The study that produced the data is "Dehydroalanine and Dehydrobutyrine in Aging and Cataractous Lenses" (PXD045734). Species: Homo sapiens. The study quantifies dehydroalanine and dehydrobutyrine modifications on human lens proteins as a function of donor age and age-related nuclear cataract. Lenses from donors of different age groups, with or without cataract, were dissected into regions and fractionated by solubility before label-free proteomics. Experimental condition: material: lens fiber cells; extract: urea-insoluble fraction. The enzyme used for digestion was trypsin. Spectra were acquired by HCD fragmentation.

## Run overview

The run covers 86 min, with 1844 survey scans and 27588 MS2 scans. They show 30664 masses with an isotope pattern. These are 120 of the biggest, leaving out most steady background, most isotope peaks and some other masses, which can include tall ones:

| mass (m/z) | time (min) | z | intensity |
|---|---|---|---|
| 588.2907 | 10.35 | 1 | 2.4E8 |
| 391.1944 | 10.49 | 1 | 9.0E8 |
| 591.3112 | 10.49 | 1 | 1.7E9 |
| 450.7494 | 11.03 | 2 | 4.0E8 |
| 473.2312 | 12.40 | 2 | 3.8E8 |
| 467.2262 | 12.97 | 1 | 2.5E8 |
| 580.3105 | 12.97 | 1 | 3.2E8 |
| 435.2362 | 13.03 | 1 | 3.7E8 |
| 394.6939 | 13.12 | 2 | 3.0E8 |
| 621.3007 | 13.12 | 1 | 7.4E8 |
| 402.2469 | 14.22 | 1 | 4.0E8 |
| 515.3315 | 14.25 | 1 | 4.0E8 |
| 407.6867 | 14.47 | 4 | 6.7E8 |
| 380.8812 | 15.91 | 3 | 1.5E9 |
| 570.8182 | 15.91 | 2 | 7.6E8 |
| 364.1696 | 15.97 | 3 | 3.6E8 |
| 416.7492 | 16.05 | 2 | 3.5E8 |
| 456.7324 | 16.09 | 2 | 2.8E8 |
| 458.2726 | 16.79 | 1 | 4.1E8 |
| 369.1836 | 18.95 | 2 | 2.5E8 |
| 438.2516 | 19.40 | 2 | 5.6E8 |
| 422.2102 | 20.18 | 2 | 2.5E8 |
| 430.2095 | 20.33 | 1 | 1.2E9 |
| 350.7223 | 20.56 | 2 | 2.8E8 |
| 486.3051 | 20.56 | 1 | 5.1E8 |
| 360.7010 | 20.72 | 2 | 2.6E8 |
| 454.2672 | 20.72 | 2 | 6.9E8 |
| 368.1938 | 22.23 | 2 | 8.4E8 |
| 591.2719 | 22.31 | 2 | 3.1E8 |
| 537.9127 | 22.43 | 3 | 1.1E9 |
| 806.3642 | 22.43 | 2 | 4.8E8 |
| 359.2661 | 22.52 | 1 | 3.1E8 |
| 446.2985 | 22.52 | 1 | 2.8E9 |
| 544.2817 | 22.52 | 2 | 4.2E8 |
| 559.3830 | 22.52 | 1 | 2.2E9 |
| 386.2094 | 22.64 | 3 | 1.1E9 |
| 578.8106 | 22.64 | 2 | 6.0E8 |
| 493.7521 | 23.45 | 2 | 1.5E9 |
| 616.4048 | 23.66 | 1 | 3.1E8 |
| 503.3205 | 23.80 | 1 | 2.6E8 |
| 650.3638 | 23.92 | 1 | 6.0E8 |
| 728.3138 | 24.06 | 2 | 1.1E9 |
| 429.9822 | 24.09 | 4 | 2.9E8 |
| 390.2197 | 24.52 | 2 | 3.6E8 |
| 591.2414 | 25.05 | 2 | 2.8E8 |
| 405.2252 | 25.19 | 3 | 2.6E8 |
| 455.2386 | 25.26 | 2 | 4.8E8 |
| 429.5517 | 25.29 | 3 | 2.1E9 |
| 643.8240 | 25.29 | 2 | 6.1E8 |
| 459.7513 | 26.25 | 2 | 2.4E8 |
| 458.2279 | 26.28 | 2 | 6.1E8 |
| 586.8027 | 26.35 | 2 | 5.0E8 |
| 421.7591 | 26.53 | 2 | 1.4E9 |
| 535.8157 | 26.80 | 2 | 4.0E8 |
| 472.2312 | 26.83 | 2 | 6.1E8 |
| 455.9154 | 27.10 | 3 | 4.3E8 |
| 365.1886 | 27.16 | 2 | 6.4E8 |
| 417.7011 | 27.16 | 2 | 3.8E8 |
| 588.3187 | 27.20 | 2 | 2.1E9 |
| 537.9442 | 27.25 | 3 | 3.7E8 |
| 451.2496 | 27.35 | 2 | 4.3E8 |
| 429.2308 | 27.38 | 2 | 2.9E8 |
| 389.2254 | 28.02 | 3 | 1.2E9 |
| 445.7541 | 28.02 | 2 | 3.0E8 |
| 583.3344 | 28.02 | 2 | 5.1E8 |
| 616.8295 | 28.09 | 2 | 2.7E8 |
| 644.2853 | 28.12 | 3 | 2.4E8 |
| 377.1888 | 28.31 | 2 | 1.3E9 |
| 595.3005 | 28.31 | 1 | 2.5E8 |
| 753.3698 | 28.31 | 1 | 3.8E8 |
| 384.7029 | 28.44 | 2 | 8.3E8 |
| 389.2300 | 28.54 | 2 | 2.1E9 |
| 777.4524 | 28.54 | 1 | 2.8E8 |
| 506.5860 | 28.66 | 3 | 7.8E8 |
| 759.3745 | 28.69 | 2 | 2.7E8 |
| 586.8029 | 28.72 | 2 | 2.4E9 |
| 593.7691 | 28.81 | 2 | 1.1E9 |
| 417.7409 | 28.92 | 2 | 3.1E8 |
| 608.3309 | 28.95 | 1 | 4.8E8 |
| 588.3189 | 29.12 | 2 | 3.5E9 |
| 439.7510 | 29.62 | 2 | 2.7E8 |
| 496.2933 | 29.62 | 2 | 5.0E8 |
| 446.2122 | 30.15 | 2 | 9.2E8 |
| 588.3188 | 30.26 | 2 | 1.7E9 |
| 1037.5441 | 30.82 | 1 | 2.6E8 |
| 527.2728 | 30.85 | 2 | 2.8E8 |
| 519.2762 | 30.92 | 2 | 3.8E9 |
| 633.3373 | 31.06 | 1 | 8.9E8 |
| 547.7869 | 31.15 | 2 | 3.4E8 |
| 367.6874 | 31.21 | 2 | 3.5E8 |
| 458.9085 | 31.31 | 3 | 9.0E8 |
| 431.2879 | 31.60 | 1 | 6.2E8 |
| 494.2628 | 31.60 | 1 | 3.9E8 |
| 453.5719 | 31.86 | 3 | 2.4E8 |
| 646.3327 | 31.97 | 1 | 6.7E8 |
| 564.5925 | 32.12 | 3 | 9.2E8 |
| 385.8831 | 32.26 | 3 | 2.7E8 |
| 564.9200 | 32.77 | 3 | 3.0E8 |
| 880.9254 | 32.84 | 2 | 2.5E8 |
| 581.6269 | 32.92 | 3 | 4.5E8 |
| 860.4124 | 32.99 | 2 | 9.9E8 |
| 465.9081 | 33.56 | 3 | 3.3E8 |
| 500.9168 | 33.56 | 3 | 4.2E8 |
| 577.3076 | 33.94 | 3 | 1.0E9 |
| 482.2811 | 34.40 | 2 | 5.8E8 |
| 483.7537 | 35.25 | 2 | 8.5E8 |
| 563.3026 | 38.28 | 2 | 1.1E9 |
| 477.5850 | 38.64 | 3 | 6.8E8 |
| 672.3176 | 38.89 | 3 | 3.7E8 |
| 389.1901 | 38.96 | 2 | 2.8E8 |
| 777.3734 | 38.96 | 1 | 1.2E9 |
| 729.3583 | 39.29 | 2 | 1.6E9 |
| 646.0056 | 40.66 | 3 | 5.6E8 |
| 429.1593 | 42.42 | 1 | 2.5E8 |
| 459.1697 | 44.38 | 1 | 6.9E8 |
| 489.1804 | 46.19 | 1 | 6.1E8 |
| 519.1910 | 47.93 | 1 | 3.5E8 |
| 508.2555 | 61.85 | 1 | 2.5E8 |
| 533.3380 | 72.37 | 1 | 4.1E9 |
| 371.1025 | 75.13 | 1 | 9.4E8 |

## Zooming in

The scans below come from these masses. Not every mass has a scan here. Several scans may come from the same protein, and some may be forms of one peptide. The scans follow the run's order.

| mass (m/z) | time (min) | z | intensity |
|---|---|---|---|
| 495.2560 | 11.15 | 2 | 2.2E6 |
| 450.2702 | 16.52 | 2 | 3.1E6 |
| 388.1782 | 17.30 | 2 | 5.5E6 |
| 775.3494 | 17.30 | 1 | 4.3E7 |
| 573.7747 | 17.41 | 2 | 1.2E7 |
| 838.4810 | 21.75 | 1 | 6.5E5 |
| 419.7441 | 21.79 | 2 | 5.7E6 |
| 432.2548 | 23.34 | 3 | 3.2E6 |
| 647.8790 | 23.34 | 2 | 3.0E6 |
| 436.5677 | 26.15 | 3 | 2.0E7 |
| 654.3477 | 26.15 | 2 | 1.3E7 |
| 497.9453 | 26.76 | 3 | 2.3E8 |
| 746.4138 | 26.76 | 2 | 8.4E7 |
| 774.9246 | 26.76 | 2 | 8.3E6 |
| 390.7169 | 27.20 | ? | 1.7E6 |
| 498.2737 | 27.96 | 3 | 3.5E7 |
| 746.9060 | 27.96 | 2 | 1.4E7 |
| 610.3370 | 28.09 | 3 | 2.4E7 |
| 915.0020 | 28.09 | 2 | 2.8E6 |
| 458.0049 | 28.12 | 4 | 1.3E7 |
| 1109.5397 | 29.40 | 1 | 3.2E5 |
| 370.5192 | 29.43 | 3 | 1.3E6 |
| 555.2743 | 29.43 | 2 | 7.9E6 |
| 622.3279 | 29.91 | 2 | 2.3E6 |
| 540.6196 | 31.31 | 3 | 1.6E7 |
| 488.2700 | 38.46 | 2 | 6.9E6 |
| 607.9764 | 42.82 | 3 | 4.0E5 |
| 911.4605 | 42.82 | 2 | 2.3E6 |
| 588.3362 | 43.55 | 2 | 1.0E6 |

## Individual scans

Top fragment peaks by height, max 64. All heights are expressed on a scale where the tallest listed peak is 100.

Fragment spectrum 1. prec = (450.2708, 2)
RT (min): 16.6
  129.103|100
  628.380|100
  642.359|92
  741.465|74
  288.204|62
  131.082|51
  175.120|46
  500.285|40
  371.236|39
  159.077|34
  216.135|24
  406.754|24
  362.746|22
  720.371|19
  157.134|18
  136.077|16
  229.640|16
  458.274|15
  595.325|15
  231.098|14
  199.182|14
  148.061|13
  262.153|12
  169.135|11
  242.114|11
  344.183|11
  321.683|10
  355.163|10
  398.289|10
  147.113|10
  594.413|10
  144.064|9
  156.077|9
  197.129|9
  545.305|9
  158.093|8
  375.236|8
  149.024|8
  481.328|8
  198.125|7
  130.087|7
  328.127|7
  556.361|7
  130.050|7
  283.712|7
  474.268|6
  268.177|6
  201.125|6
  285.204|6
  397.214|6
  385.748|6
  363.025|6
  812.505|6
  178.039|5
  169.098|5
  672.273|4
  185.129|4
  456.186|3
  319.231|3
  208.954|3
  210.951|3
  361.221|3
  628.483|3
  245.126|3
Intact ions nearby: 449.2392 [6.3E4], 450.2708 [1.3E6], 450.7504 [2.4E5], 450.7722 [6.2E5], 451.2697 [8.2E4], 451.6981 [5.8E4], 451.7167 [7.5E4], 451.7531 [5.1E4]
Call: SALKRPVE (prob. 99%)
Matched peaks:
148.061	y1
344.183	y3
500.285	y4
628.380	y5
741.465	y6
371.236	y6 2+
812.505	y7
406.754	y7 2+
159.077	b2
556.361	b5
130.050	y1-H2O
131.082	a2
398.289	internal-LKR
481.328	internal-KRPV

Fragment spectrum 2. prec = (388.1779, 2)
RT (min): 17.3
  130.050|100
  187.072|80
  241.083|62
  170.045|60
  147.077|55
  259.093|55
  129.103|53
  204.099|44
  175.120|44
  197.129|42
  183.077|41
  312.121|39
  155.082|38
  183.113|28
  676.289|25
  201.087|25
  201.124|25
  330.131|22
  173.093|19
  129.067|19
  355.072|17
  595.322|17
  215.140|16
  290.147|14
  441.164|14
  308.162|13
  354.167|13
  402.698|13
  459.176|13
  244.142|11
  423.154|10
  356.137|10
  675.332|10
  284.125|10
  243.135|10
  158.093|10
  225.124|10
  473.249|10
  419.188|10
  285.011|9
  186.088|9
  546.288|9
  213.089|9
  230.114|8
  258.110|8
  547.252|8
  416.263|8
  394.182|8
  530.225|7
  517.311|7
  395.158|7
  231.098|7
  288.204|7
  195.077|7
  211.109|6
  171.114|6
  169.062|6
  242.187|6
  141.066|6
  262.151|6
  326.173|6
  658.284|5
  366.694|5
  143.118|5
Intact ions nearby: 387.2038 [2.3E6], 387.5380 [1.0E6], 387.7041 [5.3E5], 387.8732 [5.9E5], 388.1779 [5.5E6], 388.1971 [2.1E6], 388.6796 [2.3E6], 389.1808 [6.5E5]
Call: EAEELGQ (prob. 98%)
Matched peaks:
147.077	y1
204.099	y2
201.087	b2
330.131	b3
459.176	b4
129.067	y1-H2O
130.050	y1-NH3
186.088	y2-H2O
187.072	y2-NH3
183.077	b2-H2O
312.121	b3-H2O
441.164	b4-H2O
173.093	a2

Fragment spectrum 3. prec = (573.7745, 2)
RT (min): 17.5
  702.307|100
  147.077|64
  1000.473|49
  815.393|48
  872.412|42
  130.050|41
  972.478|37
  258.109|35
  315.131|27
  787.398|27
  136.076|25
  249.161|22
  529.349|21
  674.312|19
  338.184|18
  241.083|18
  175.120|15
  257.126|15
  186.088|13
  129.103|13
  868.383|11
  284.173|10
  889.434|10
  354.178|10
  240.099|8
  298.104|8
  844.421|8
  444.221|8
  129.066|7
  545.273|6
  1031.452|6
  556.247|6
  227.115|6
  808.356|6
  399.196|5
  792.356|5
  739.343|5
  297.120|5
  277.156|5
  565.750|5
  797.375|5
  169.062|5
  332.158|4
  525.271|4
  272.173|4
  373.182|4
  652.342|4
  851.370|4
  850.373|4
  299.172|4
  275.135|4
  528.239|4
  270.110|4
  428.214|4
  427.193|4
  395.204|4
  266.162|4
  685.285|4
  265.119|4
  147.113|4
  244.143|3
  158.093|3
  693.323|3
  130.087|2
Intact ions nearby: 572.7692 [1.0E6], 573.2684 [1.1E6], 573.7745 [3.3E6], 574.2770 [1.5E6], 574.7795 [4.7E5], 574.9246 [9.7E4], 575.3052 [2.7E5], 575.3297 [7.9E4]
Call: SREAEELGQQ (prob. 99%)
Matched peaks:
147.077	y1
275.135	y2
332.158	y3
244.143	b2
373.182	b3
444.221	b4
702.307	b6
815.393	b7
872.412	b8
1000.473	b9
129.066	y1-H2O
130.050	y1-NH3
257.126	y2-H2O
258.109	y2-NH3
315.131	y3-NH3
428.214	y4-NH3
227.115	b2-NH3
427.193	b4-NH3
685.285	b6-NH3
797.375	b7-H2O
399.196	b7-H2O 2+
674.312	a6
787.398	a7
844.421	a8
972.478	a9
158.093	internal-GQ-CO
186.088	internal-GQ
299.172	internal-LGQ

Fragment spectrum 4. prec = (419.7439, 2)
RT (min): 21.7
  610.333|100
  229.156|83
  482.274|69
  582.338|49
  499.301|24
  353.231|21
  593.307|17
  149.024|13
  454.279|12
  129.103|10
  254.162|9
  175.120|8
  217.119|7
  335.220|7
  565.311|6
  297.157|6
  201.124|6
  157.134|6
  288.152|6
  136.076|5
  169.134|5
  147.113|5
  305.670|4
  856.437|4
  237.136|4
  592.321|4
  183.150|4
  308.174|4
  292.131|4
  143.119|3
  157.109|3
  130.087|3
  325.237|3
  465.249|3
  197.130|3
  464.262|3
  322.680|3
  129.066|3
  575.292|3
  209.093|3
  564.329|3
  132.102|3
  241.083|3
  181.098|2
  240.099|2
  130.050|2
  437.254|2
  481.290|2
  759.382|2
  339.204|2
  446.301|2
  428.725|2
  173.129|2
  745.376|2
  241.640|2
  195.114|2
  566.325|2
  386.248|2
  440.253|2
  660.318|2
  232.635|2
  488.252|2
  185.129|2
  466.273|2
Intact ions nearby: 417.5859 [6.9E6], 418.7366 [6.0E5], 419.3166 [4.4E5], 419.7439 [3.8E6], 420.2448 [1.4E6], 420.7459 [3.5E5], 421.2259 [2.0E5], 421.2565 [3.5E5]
Call: RPVEQPL (prob. 95%)
Matched peaks:
132.102	y1
229.156	y2
254.162	b2
353.231	b3
482.274	b4
241.640	b4 2+
610.333	b5
305.670	b5 2+
339.204	y3-H2O
237.136	b2-NH3
335.220	b3-H2O
464.262	b4-H2O
465.249	b4-NH3
232.635	b4-H2O 2+
592.321	b5-H2O
593.307	b5-NH3
297.157	b5-NH3 2+
325.237	a3
454.279	a4
582.338	a5
169.134	internal-PV-CO
197.130	internal-PV

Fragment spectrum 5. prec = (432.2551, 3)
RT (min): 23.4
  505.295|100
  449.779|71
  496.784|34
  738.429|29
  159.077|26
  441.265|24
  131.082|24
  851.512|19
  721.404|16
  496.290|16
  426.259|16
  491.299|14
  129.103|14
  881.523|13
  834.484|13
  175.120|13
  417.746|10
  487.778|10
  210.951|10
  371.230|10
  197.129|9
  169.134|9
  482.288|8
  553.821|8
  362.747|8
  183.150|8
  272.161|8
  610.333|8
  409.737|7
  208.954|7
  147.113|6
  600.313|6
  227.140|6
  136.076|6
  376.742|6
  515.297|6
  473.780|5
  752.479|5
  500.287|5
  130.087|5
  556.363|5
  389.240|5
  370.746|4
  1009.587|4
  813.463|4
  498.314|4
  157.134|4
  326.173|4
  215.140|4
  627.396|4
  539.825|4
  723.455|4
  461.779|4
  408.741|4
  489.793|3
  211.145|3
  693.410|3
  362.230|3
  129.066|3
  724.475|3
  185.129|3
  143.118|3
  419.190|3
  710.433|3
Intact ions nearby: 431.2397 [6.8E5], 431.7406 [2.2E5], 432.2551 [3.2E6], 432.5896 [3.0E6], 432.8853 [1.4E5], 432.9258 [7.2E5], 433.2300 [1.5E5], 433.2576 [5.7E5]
Call: SALKRPVEQPLG (prob. 99%)
Matched peaks:
159.077	b2
272.161	b3
556.363	b5
752.479	b7
376.742	b7 2+
881.523	b8
441.265	b8 2+
1009.587	b9
505.295	b9 2+
553.821	b10 2+
496.290	b9-H2O 2+
496.784	b9-NH3 2+
131.082	a2
326.173	internal-PVE

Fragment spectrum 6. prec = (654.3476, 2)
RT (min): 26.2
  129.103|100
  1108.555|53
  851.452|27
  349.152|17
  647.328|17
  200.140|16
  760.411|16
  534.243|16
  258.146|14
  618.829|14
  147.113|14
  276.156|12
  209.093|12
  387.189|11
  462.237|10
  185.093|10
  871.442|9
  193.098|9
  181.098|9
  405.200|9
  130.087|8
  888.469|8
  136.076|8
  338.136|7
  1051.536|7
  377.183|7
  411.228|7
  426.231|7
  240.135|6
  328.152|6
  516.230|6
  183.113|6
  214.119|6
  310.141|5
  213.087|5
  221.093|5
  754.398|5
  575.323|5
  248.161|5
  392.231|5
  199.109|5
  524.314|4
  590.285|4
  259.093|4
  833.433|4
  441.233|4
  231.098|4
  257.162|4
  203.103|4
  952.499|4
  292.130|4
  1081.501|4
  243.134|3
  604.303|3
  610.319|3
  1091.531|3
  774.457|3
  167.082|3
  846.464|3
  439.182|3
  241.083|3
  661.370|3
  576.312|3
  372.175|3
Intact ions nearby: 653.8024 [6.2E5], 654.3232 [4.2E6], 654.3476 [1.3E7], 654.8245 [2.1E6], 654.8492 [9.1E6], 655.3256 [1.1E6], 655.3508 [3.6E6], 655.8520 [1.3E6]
Call: AKGYQLLEEEK (prob. 99%)
Matched peaks:
147.113	y1
276.156	y2
405.200	y3
534.243	y4
647.328	y5
760.411	y6
888.469	y7
1051.536	y8
1108.555	y9
618.829	y10 2+
200.140	b2
257.162	b3
661.370	b6
774.457	b7
129.103	y1-H2O
130.087	y1-NH3
258.146	y2-H2O
387.189	y3-H2O
516.230	y4-H2O
871.442	y7-NH3
1091.531	y9-NH3
610.319	y10-NH3 2+
183.113	b2-NH3
240.135	b3-NH3
193.098	internal-GY-CO
221.093	internal-GY
231.098	internal-EE-CO
241.083	internal-EE-H2O
243.134	internal-LE
259.093	internal-EE
292.130	internal-YQ
349.152	internal-GYQ
372.175	internal-LEE
462.237	internal-GYQL
136.076	Imm-Y
Apparently also in the isolation window: EPETPTELYTK, 2+, precursor 654.32. Ions: y2 248.161, y3 411.228, y4 524.314, y6 754.398, y7 851.452, y8 952.499

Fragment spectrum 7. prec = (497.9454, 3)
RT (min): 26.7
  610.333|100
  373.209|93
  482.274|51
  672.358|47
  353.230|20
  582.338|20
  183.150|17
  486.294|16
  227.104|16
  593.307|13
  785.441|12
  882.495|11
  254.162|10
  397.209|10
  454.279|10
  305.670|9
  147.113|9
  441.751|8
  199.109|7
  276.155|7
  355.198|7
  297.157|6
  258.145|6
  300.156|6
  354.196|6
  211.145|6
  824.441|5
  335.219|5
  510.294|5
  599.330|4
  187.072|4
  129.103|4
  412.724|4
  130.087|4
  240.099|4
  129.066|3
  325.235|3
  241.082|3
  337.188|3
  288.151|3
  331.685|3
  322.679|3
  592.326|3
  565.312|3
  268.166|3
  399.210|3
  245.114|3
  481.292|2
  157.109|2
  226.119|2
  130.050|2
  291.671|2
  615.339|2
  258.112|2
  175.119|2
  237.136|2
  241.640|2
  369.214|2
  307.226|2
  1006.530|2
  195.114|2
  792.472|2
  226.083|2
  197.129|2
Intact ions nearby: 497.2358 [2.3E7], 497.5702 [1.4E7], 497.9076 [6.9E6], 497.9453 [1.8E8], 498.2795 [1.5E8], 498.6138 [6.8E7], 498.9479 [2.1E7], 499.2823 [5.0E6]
Relative to scan 4, the neutral mass is about 653.34 Da heavier. The peaks in common include scan 4's b2, b3, b4, b4 2+, b5 and b5 2+. Moved by the same mass: scan 4's y1 to 785.441 (y7 here), y2 to 882.495 (y8 here).
Call: RPVEQPLGEIPEK (prob. 99%)
Matched peaks:
147.113	y1
276.155	y2
373.209	y3
486.294	y4
615.339	y5
672.358	y6
785.441	y7
882.495	y8
441.751	y8 2+
254.162	b2
353.230	b3
482.274	b4
241.640	b4 2+
610.333	b5
305.670	b5 2+
354.196	b6 2+
1006.530	b9
129.103	y1-H2O
130.087	y1-NH3
258.145	y2-H2O
355.198	y3-H2O
237.136	b2-NH3
335.219	b3-H2O
592.326	b5-H2O
593.307	b5-NH3
297.157	b5-NH3 2+
325.235	a3
454.279	a4
582.338	a5
183.150	internal-PL-CO
187.072	internal-GE
197.129	internal-PV
199.109	internal-PE-CO
211.145	internal-PL
226.119	internal-QP
227.104	internal-PE
268.166	internal-PLG
300.156	internal-LGE
397.209	internal-PLGE
510.294	internal-PLGEI

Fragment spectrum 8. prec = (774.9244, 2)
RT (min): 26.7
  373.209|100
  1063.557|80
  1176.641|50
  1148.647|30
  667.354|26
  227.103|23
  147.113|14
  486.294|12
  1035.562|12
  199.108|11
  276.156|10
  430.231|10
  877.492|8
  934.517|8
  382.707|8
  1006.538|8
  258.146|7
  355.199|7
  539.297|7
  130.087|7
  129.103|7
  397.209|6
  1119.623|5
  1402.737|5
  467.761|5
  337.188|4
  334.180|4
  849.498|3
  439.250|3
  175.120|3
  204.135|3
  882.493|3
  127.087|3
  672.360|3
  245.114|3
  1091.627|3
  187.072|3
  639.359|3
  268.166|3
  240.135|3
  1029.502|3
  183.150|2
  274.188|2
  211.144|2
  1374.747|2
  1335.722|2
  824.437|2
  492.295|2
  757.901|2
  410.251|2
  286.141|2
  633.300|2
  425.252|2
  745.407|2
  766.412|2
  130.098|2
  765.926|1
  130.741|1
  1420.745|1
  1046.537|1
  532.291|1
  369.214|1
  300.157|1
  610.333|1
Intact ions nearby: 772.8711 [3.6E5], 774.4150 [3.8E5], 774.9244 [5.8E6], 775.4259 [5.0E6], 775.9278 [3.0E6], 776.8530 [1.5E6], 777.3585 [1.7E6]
Compared with scan 7, the neutral mass is about 57.02 Da heavier. Shared peaks include that scan's y1, y2, y3, y4, y6 and y8. Moved by the same mass, divided by the ion's charge: that scan's b3 to 410.251, b4 to 539.297, b5 to 667.354, b6 2+ to 382.707, b9 to 1063.557.
Call: (+57.02)-RPVEQPLGEIPEK (prob. 70%)
Matched peaks:
147.113	y1
276.156	y2
373.209	y3
486.294	y4
672.360	y6
882.493	y8
1335.722	y12
410.251	b3
539.297	b4
667.354	b5
382.707	b6 2+
877.492	b7
439.250	b7 2+
934.517	b8
467.761	b8 2+
1063.557	b9
1176.641	b10
1402.737	b12
129.103	y1-H2O
130.087	y1-NH3
258.146	y2-H2O
355.199	y3-H2O
1046.537	b9-NH3
639.359	a5
849.498	a7
1035.562	a9
1148.647	a10
1374.747	a12
765.926	precursor-H2O 2+
766.412	precursor-NH3 2+
183.150	internal-PL-CO
187.072	internal-GE
199.108	internal-PE-CO
211.144	internal-PL
227.103	internal-PE
268.166	internal-PLG
300.157	internal-LGE
397.209	internal-PLGE

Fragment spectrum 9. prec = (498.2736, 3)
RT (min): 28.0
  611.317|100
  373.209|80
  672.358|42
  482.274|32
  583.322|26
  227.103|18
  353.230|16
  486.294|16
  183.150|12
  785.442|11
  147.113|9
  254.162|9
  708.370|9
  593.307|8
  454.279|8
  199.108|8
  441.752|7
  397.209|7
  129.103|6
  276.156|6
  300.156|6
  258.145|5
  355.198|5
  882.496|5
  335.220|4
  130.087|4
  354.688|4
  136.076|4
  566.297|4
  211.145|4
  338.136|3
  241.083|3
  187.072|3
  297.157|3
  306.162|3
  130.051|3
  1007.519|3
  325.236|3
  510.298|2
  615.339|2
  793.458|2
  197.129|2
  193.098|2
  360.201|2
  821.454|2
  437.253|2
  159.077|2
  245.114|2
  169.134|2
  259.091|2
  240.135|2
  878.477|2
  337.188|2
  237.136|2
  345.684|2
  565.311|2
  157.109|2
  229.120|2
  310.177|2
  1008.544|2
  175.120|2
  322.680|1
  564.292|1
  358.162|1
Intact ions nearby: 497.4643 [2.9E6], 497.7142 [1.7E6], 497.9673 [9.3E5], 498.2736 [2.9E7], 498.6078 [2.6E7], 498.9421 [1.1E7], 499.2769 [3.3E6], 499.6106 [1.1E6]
Against scan 7, the neutral mass is about 0.98 Da heavier. Shared peaks include scan 7's y2, y3, y4, y5, y6, y7, y8 and y8 2+. Shifted by that mass, divided by the ion's charge: that scan's b5 to 611.317, b5 2+ to 306.162, b6 2+ to 354.688, b9 to 1007.519.
Call: RPVEQ(+0.98)PLGEIPEK (prob. 99%)
Matched peaks:
147.113	y1
276.156	y2
373.209	y3
486.294	y4
615.339	y5
672.358	y6
785.442	y7
882.496	y8
441.752	y8 2+
254.162	b2
353.230	b3
482.274	b4
611.317	b5
306.162	b5 2+
708.370	b6
354.688	b6 2+
821.454	b7
878.477	b8
1007.519	b9
129.103	y1-H2O
130.087	y1-NH3
258.145	y2-H2O
355.198	y3-H2O
237.136	b2-NH3
335.220	b3-H2O
593.307	b5-H2O
297.157	b5-H2O 2+
345.684	b6-H2O 2+
325.236	a3
454.279	a4
583.322	a5
793.458	a7
159.077	internal-GE-CO
169.134	internal-PV-CO
183.150	internal-PL-CO
187.072	internal-GE
197.129	internal-PV
199.108	internal-Q(+0.98)P-CO
211.145	internal-PL
227.103	internal-Q(+0.98)P
229.120	internal-VE
241.083	internal-EQ(+0.98)-H2O
259.091	internal-EQ(+0.98)
300.156	internal-LGE
358.162	internal-VEQ(+0.98)
397.209	internal-Q(+0.98)PLG
510.298	internal-PLGEI

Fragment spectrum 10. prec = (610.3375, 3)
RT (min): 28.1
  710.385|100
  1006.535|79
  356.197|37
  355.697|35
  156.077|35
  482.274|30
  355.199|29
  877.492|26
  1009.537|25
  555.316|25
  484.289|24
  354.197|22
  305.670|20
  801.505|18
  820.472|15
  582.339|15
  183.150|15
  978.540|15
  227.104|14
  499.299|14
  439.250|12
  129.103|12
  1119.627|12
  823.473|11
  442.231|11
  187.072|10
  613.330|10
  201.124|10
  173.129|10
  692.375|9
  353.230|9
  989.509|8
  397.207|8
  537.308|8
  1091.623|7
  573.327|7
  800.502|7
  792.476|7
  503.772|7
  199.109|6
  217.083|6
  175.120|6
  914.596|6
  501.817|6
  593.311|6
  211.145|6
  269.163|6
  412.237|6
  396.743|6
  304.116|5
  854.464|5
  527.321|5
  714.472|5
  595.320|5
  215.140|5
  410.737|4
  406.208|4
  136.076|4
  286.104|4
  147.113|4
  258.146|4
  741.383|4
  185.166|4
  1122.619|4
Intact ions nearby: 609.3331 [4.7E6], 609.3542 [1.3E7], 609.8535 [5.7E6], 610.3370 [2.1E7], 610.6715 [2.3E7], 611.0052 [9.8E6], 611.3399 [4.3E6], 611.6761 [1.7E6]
Compared with scan 7, this peptide measures about 337.18 Da heavier. Recurring here: scan 7's b3, b4, b5 2+, b6 2+ and b9. Shifted by that mass: scan 7's y1 to 484.289 (y4 here), y2 to 613.330 (y5 here), y3 to 710.385 (y6 here), y4 to 823.473 (y7 here), y6 to 1009.537 (y9 here).
Call: RPVEQPLGEIPEKSLH (prob. 99%)
Matched peaks:
156.077	y1
269.163	y2
356.197	y3
484.289	y4
613.330	y5
710.385	y6
355.697	y6 2+
823.473	y7
412.237	y7 2+
1009.537	y9
1122.619	y10
353.230	b3
482.274	b4
305.670	b5 2+
354.197	b6 2+
820.472	b7
410.737	b7 2+
877.492	b8
439.250	b8 2+
1006.535	b9
503.772	b9 2+
1119.627	b10
595.320	y5-H2O
692.375	y6-H2O
593.311	b5-NH3
989.509	b9-NH3
792.476	a7
978.540	a9
1091.623	a10
173.129	internal-SL-CO
183.150	internal-PL-CO
187.072	internal-GE
199.109	internal-PE-CO
201.124	internal-SL
211.145	internal-PL
227.104	internal-PE
258.146	internal-EK
355.199	internal-PEK
397.207	internal-PLGE
442.231	internal-PEKS
555.316	internal-PEKSL

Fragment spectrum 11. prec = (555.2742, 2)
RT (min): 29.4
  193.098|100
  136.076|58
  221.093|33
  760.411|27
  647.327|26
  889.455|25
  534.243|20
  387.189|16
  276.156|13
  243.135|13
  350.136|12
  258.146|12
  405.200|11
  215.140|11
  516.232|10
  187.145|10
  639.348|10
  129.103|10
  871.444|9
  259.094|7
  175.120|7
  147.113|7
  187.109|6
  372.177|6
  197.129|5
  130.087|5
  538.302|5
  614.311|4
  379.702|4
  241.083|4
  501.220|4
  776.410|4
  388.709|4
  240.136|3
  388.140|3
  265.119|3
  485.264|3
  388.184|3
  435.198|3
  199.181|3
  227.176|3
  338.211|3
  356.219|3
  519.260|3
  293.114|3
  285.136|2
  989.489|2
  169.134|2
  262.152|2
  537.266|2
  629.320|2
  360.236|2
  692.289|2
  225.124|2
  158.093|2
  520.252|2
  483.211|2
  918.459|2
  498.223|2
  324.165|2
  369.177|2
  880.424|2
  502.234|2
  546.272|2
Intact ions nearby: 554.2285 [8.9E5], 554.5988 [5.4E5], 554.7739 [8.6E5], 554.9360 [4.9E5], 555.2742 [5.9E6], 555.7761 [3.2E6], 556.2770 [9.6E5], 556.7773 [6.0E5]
Compared with scan 6, the neutral mass is about 198.15 Da lighter. The peaks in common include scan 6's y1, y2, y3, y4, y5 and y6.
Call: GYQ(+0.98)LLEEEK (prob. 99%)
Matched peaks:
147.113	y1
276.156	y2
405.200	y3
534.243	y4
647.327	y5
324.165	y5 2+
760.411	y6
889.455	y7
221.093	b2
350.136	b3
129.103	y1-H2O
130.087	y1-NH3
258.146	y2-H2O
387.189	y3-H2O
516.232	y4-H2O
629.320	y5-H2O
871.444	y7-H2O
193.098	a2
546.272	precursor-H2O 2+
199.181	internal-LL-CO
215.140	internal-Q(+0.98)L-CO
227.176	internal-LL
241.083	internal-EE-H2O
243.135	internal-Q(+0.98)L
259.094	internal-EE
265.119	internal-YQ(+0.98)-CO
293.114	internal-YQ(+0.98)
356.219	internal-Q(+0.98)LL
372.177	internal-LEE
485.264	internal-Q(+0.98)LLE
501.220	internal-LEEE
136.076	Imm-Y

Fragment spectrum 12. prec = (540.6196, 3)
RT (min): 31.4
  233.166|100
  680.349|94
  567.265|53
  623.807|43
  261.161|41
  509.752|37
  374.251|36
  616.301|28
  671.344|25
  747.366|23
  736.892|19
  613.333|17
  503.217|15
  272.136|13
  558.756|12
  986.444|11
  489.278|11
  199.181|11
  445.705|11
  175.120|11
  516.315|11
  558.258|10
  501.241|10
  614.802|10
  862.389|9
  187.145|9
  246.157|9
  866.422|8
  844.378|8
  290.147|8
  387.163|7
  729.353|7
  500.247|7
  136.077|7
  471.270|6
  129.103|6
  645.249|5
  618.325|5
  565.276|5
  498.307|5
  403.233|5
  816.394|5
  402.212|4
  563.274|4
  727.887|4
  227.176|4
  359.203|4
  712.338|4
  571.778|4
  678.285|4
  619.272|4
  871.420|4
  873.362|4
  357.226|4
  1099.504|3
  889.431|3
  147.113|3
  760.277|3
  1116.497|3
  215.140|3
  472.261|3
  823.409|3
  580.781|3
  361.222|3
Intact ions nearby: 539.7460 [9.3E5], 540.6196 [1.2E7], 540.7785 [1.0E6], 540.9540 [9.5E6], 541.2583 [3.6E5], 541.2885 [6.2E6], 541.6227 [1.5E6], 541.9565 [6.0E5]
Call: no reliable match

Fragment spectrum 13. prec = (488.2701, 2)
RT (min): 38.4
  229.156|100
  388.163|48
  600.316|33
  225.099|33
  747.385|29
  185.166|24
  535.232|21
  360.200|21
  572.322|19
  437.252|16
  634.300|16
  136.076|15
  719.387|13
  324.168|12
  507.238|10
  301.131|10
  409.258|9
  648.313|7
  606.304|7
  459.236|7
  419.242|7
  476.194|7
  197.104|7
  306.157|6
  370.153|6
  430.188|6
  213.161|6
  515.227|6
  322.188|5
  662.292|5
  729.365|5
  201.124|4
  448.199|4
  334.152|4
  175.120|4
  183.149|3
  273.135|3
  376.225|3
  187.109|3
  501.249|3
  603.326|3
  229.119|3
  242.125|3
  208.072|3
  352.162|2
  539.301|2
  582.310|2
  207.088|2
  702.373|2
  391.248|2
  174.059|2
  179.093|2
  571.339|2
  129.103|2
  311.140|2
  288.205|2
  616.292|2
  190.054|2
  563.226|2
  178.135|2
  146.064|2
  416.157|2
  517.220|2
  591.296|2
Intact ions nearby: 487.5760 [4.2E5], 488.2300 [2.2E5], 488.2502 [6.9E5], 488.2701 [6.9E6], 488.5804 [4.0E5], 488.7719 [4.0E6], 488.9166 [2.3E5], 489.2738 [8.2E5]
Call: IVSHYFPL (prob. 85%)
Matched peaks:
229.156	y2
376.225	y3
213.161	b2
437.252	b4
600.316	b5
747.385	b6
419.242	b4-H2O
582.310	b5-H2O
185.166	a2
409.258	a4
572.322	a5
719.387	a6
306.157	internal-VSH-H2O
324.168	internal-VSH
370.153	internal-SHY-H2O
388.163	internal-SHY
448.199	internal-HYF
535.232	internal-SHYF
136.076	Imm-Y

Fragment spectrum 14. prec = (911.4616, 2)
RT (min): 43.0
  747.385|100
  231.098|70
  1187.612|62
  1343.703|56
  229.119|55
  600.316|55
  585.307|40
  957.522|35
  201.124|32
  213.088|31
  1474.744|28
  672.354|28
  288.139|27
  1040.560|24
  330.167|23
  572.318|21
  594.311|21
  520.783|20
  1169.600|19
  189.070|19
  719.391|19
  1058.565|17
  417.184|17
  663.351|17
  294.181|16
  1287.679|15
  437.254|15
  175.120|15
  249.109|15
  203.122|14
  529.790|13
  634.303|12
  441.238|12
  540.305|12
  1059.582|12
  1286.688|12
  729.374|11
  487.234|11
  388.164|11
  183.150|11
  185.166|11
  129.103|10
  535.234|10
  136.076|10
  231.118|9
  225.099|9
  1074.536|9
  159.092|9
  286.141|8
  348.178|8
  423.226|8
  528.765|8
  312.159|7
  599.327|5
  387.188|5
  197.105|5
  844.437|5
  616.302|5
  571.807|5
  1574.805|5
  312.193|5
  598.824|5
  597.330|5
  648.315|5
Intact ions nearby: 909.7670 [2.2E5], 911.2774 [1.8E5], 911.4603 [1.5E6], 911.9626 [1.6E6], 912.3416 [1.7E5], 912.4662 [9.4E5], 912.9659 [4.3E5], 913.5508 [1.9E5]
Compared with scan 13, the neutral mass is about 846.38 Da heavier. Recurring here: scan 13's b4, b5 and b6.
Call: IVSHYFPLTEVGMVET (prob. 99%)
Matched peaks:
249.109	y2
348.178	y3
437.254	b4
600.316	b5
747.385	b6
844.437	b7
957.522	b8
1058.565	b9
529.790	b9 2+
1187.612	b10
594.311	b10 2+
1286.688	b11
1343.703	b12
672.354	b12 2+
1474.744	b13
231.098	y2-H2O
330.167	y3-H2O
729.374	b6-H2O
1040.560	b9-H2O
520.783	b9-H2O 2+
1169.600	b10-H2O
585.307	b10-H2O 2+
663.351	b12-H2O 2+
185.166	a2
572.318	a5
719.391	a6
189.070	internal-GM
197.105	internal-SH-CO
201.124	internal-EV-CO
203.122	internal-MV-CO
225.099	internal-SH
229.119	internal-EV
231.118	internal-MV
286.141	internal-EVG
288.139	internal-VGM
294.181	internal-PLT-H2O
312.193	internal-PLT
387.188	internal-TEVG
388.164	internal-SHY
417.184	internal-EVGM
441.238	internal-PLTE
487.234	internal-VSHY
535.234	internal-SHYF
540.305	internal-PLTEV
597.330	internal-PLTEVG
136.076	Imm-Y

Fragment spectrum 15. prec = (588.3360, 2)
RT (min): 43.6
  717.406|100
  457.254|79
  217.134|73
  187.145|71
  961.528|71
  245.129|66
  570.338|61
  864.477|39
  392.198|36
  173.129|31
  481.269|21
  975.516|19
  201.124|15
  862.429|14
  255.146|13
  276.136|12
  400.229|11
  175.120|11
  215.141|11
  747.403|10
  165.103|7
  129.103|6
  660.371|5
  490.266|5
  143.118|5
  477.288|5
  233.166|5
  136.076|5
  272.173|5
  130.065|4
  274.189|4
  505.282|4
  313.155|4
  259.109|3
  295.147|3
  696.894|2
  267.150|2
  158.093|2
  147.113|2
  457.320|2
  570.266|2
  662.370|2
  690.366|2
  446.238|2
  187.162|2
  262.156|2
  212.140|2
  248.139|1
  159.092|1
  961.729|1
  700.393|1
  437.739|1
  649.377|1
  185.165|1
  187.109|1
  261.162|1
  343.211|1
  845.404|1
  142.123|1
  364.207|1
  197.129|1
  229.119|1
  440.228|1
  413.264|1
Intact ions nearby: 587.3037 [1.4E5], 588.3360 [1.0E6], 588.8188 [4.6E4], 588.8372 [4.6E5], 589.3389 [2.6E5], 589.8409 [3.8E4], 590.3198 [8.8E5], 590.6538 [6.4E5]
Call: TLPFFLGGAPR (prob. 99%)
Matched peaks:
175.120	y1
272.173	y2
343.211	y3
400.229	y4
457.254	y5
570.338	y6
717.406	y7
864.477	y8
961.528	y9
481.269	y9 2+
215.141	b2
158.093	y1-NH3
255.146	y2-NH3
440.228	y5-NH3
197.129	b2-H2O
187.145	a2
217.134	internal-PF-CO
233.166	internal-FL-CO
245.129	internal-PF
261.162	internal-FL
267.150	internal-FF-CO
295.147	internal-FF
392.198	internal-PFF
505.282	internal-LPFF

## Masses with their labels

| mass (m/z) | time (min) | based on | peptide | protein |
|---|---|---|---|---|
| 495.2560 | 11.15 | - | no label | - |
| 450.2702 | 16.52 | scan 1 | SALKRPVE | GJA8 |
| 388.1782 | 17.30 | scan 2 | EAEELGQ | GJA8 |
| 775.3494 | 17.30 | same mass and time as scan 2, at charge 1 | EAEELGQ | GJA8 |
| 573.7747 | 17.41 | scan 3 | SREAEELGQQ | GJA8 |
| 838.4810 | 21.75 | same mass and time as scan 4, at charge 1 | RPVEQPL | GJA8 |
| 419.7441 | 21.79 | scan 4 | RPVEQPL | GJA8 |
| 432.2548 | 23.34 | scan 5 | SALKRPVEQPLG | GJA8 |
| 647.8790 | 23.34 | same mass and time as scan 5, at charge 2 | SALKRPVEQPLG | GJA8 |
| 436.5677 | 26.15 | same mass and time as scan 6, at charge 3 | AKGYQLLEEEK | GJA8 |
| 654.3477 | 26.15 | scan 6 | AKGYQLLEEEK | GJA8 |
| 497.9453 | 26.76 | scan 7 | RPVEQPLGEIPEK | GJA8 |
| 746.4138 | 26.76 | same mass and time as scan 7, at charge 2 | RPVEQPLGEIPEK | GJA8 |
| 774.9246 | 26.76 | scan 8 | (+57.02)-RPVEQPLGEIPEK (uncertain) | GJA8, if the peptide is right |
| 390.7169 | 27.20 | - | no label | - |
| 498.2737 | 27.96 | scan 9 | RPVEQ(+0.98)PLGEIPEK | GJA8 |
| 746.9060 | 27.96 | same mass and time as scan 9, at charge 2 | RPVEQ(+0.98)PLGEIPEK | GJA8 |
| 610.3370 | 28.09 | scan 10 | RPVEQPLGEIPEKSLH | GJA8 |
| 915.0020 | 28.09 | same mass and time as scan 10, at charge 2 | RPVEQPLGEIPEKSLH | GJA8 |
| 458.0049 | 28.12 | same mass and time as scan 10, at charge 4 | RPVEQPLGEIPEKSLH | GJA8 |
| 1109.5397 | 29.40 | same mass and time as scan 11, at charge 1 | GYQ(+0.98)LLEEEK | GJA8 |
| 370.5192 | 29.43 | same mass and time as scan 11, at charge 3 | GYQ(+0.98)LLEEEK | GJA8 |
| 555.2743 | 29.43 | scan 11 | GYQ(+0.98)LLEEEK | GJA8 |
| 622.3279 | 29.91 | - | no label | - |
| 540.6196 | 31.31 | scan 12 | no label | - |
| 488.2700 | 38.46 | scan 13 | IVSHYFPL | GJA8 |
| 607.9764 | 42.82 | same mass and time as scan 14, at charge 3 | IVSHYFPLTEVGMVET | GJA8 |
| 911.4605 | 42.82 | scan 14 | IVSHYFPLTEVGMVET | GJA8 |
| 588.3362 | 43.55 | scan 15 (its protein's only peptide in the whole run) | TLPFFLGGAPR | LENEP (rests on one peptide) |

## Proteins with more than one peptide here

- Scans 1, 2, 3, 4, 5, 6, 7, 9, 10, 11, 13 and 14: 11 peptides of Gap junction alpha-8 protein (GJA8, P48165). These scans cover residues 108-117, 234-253 and 263-289 of its 433 residues. Scan 8 may belong here too.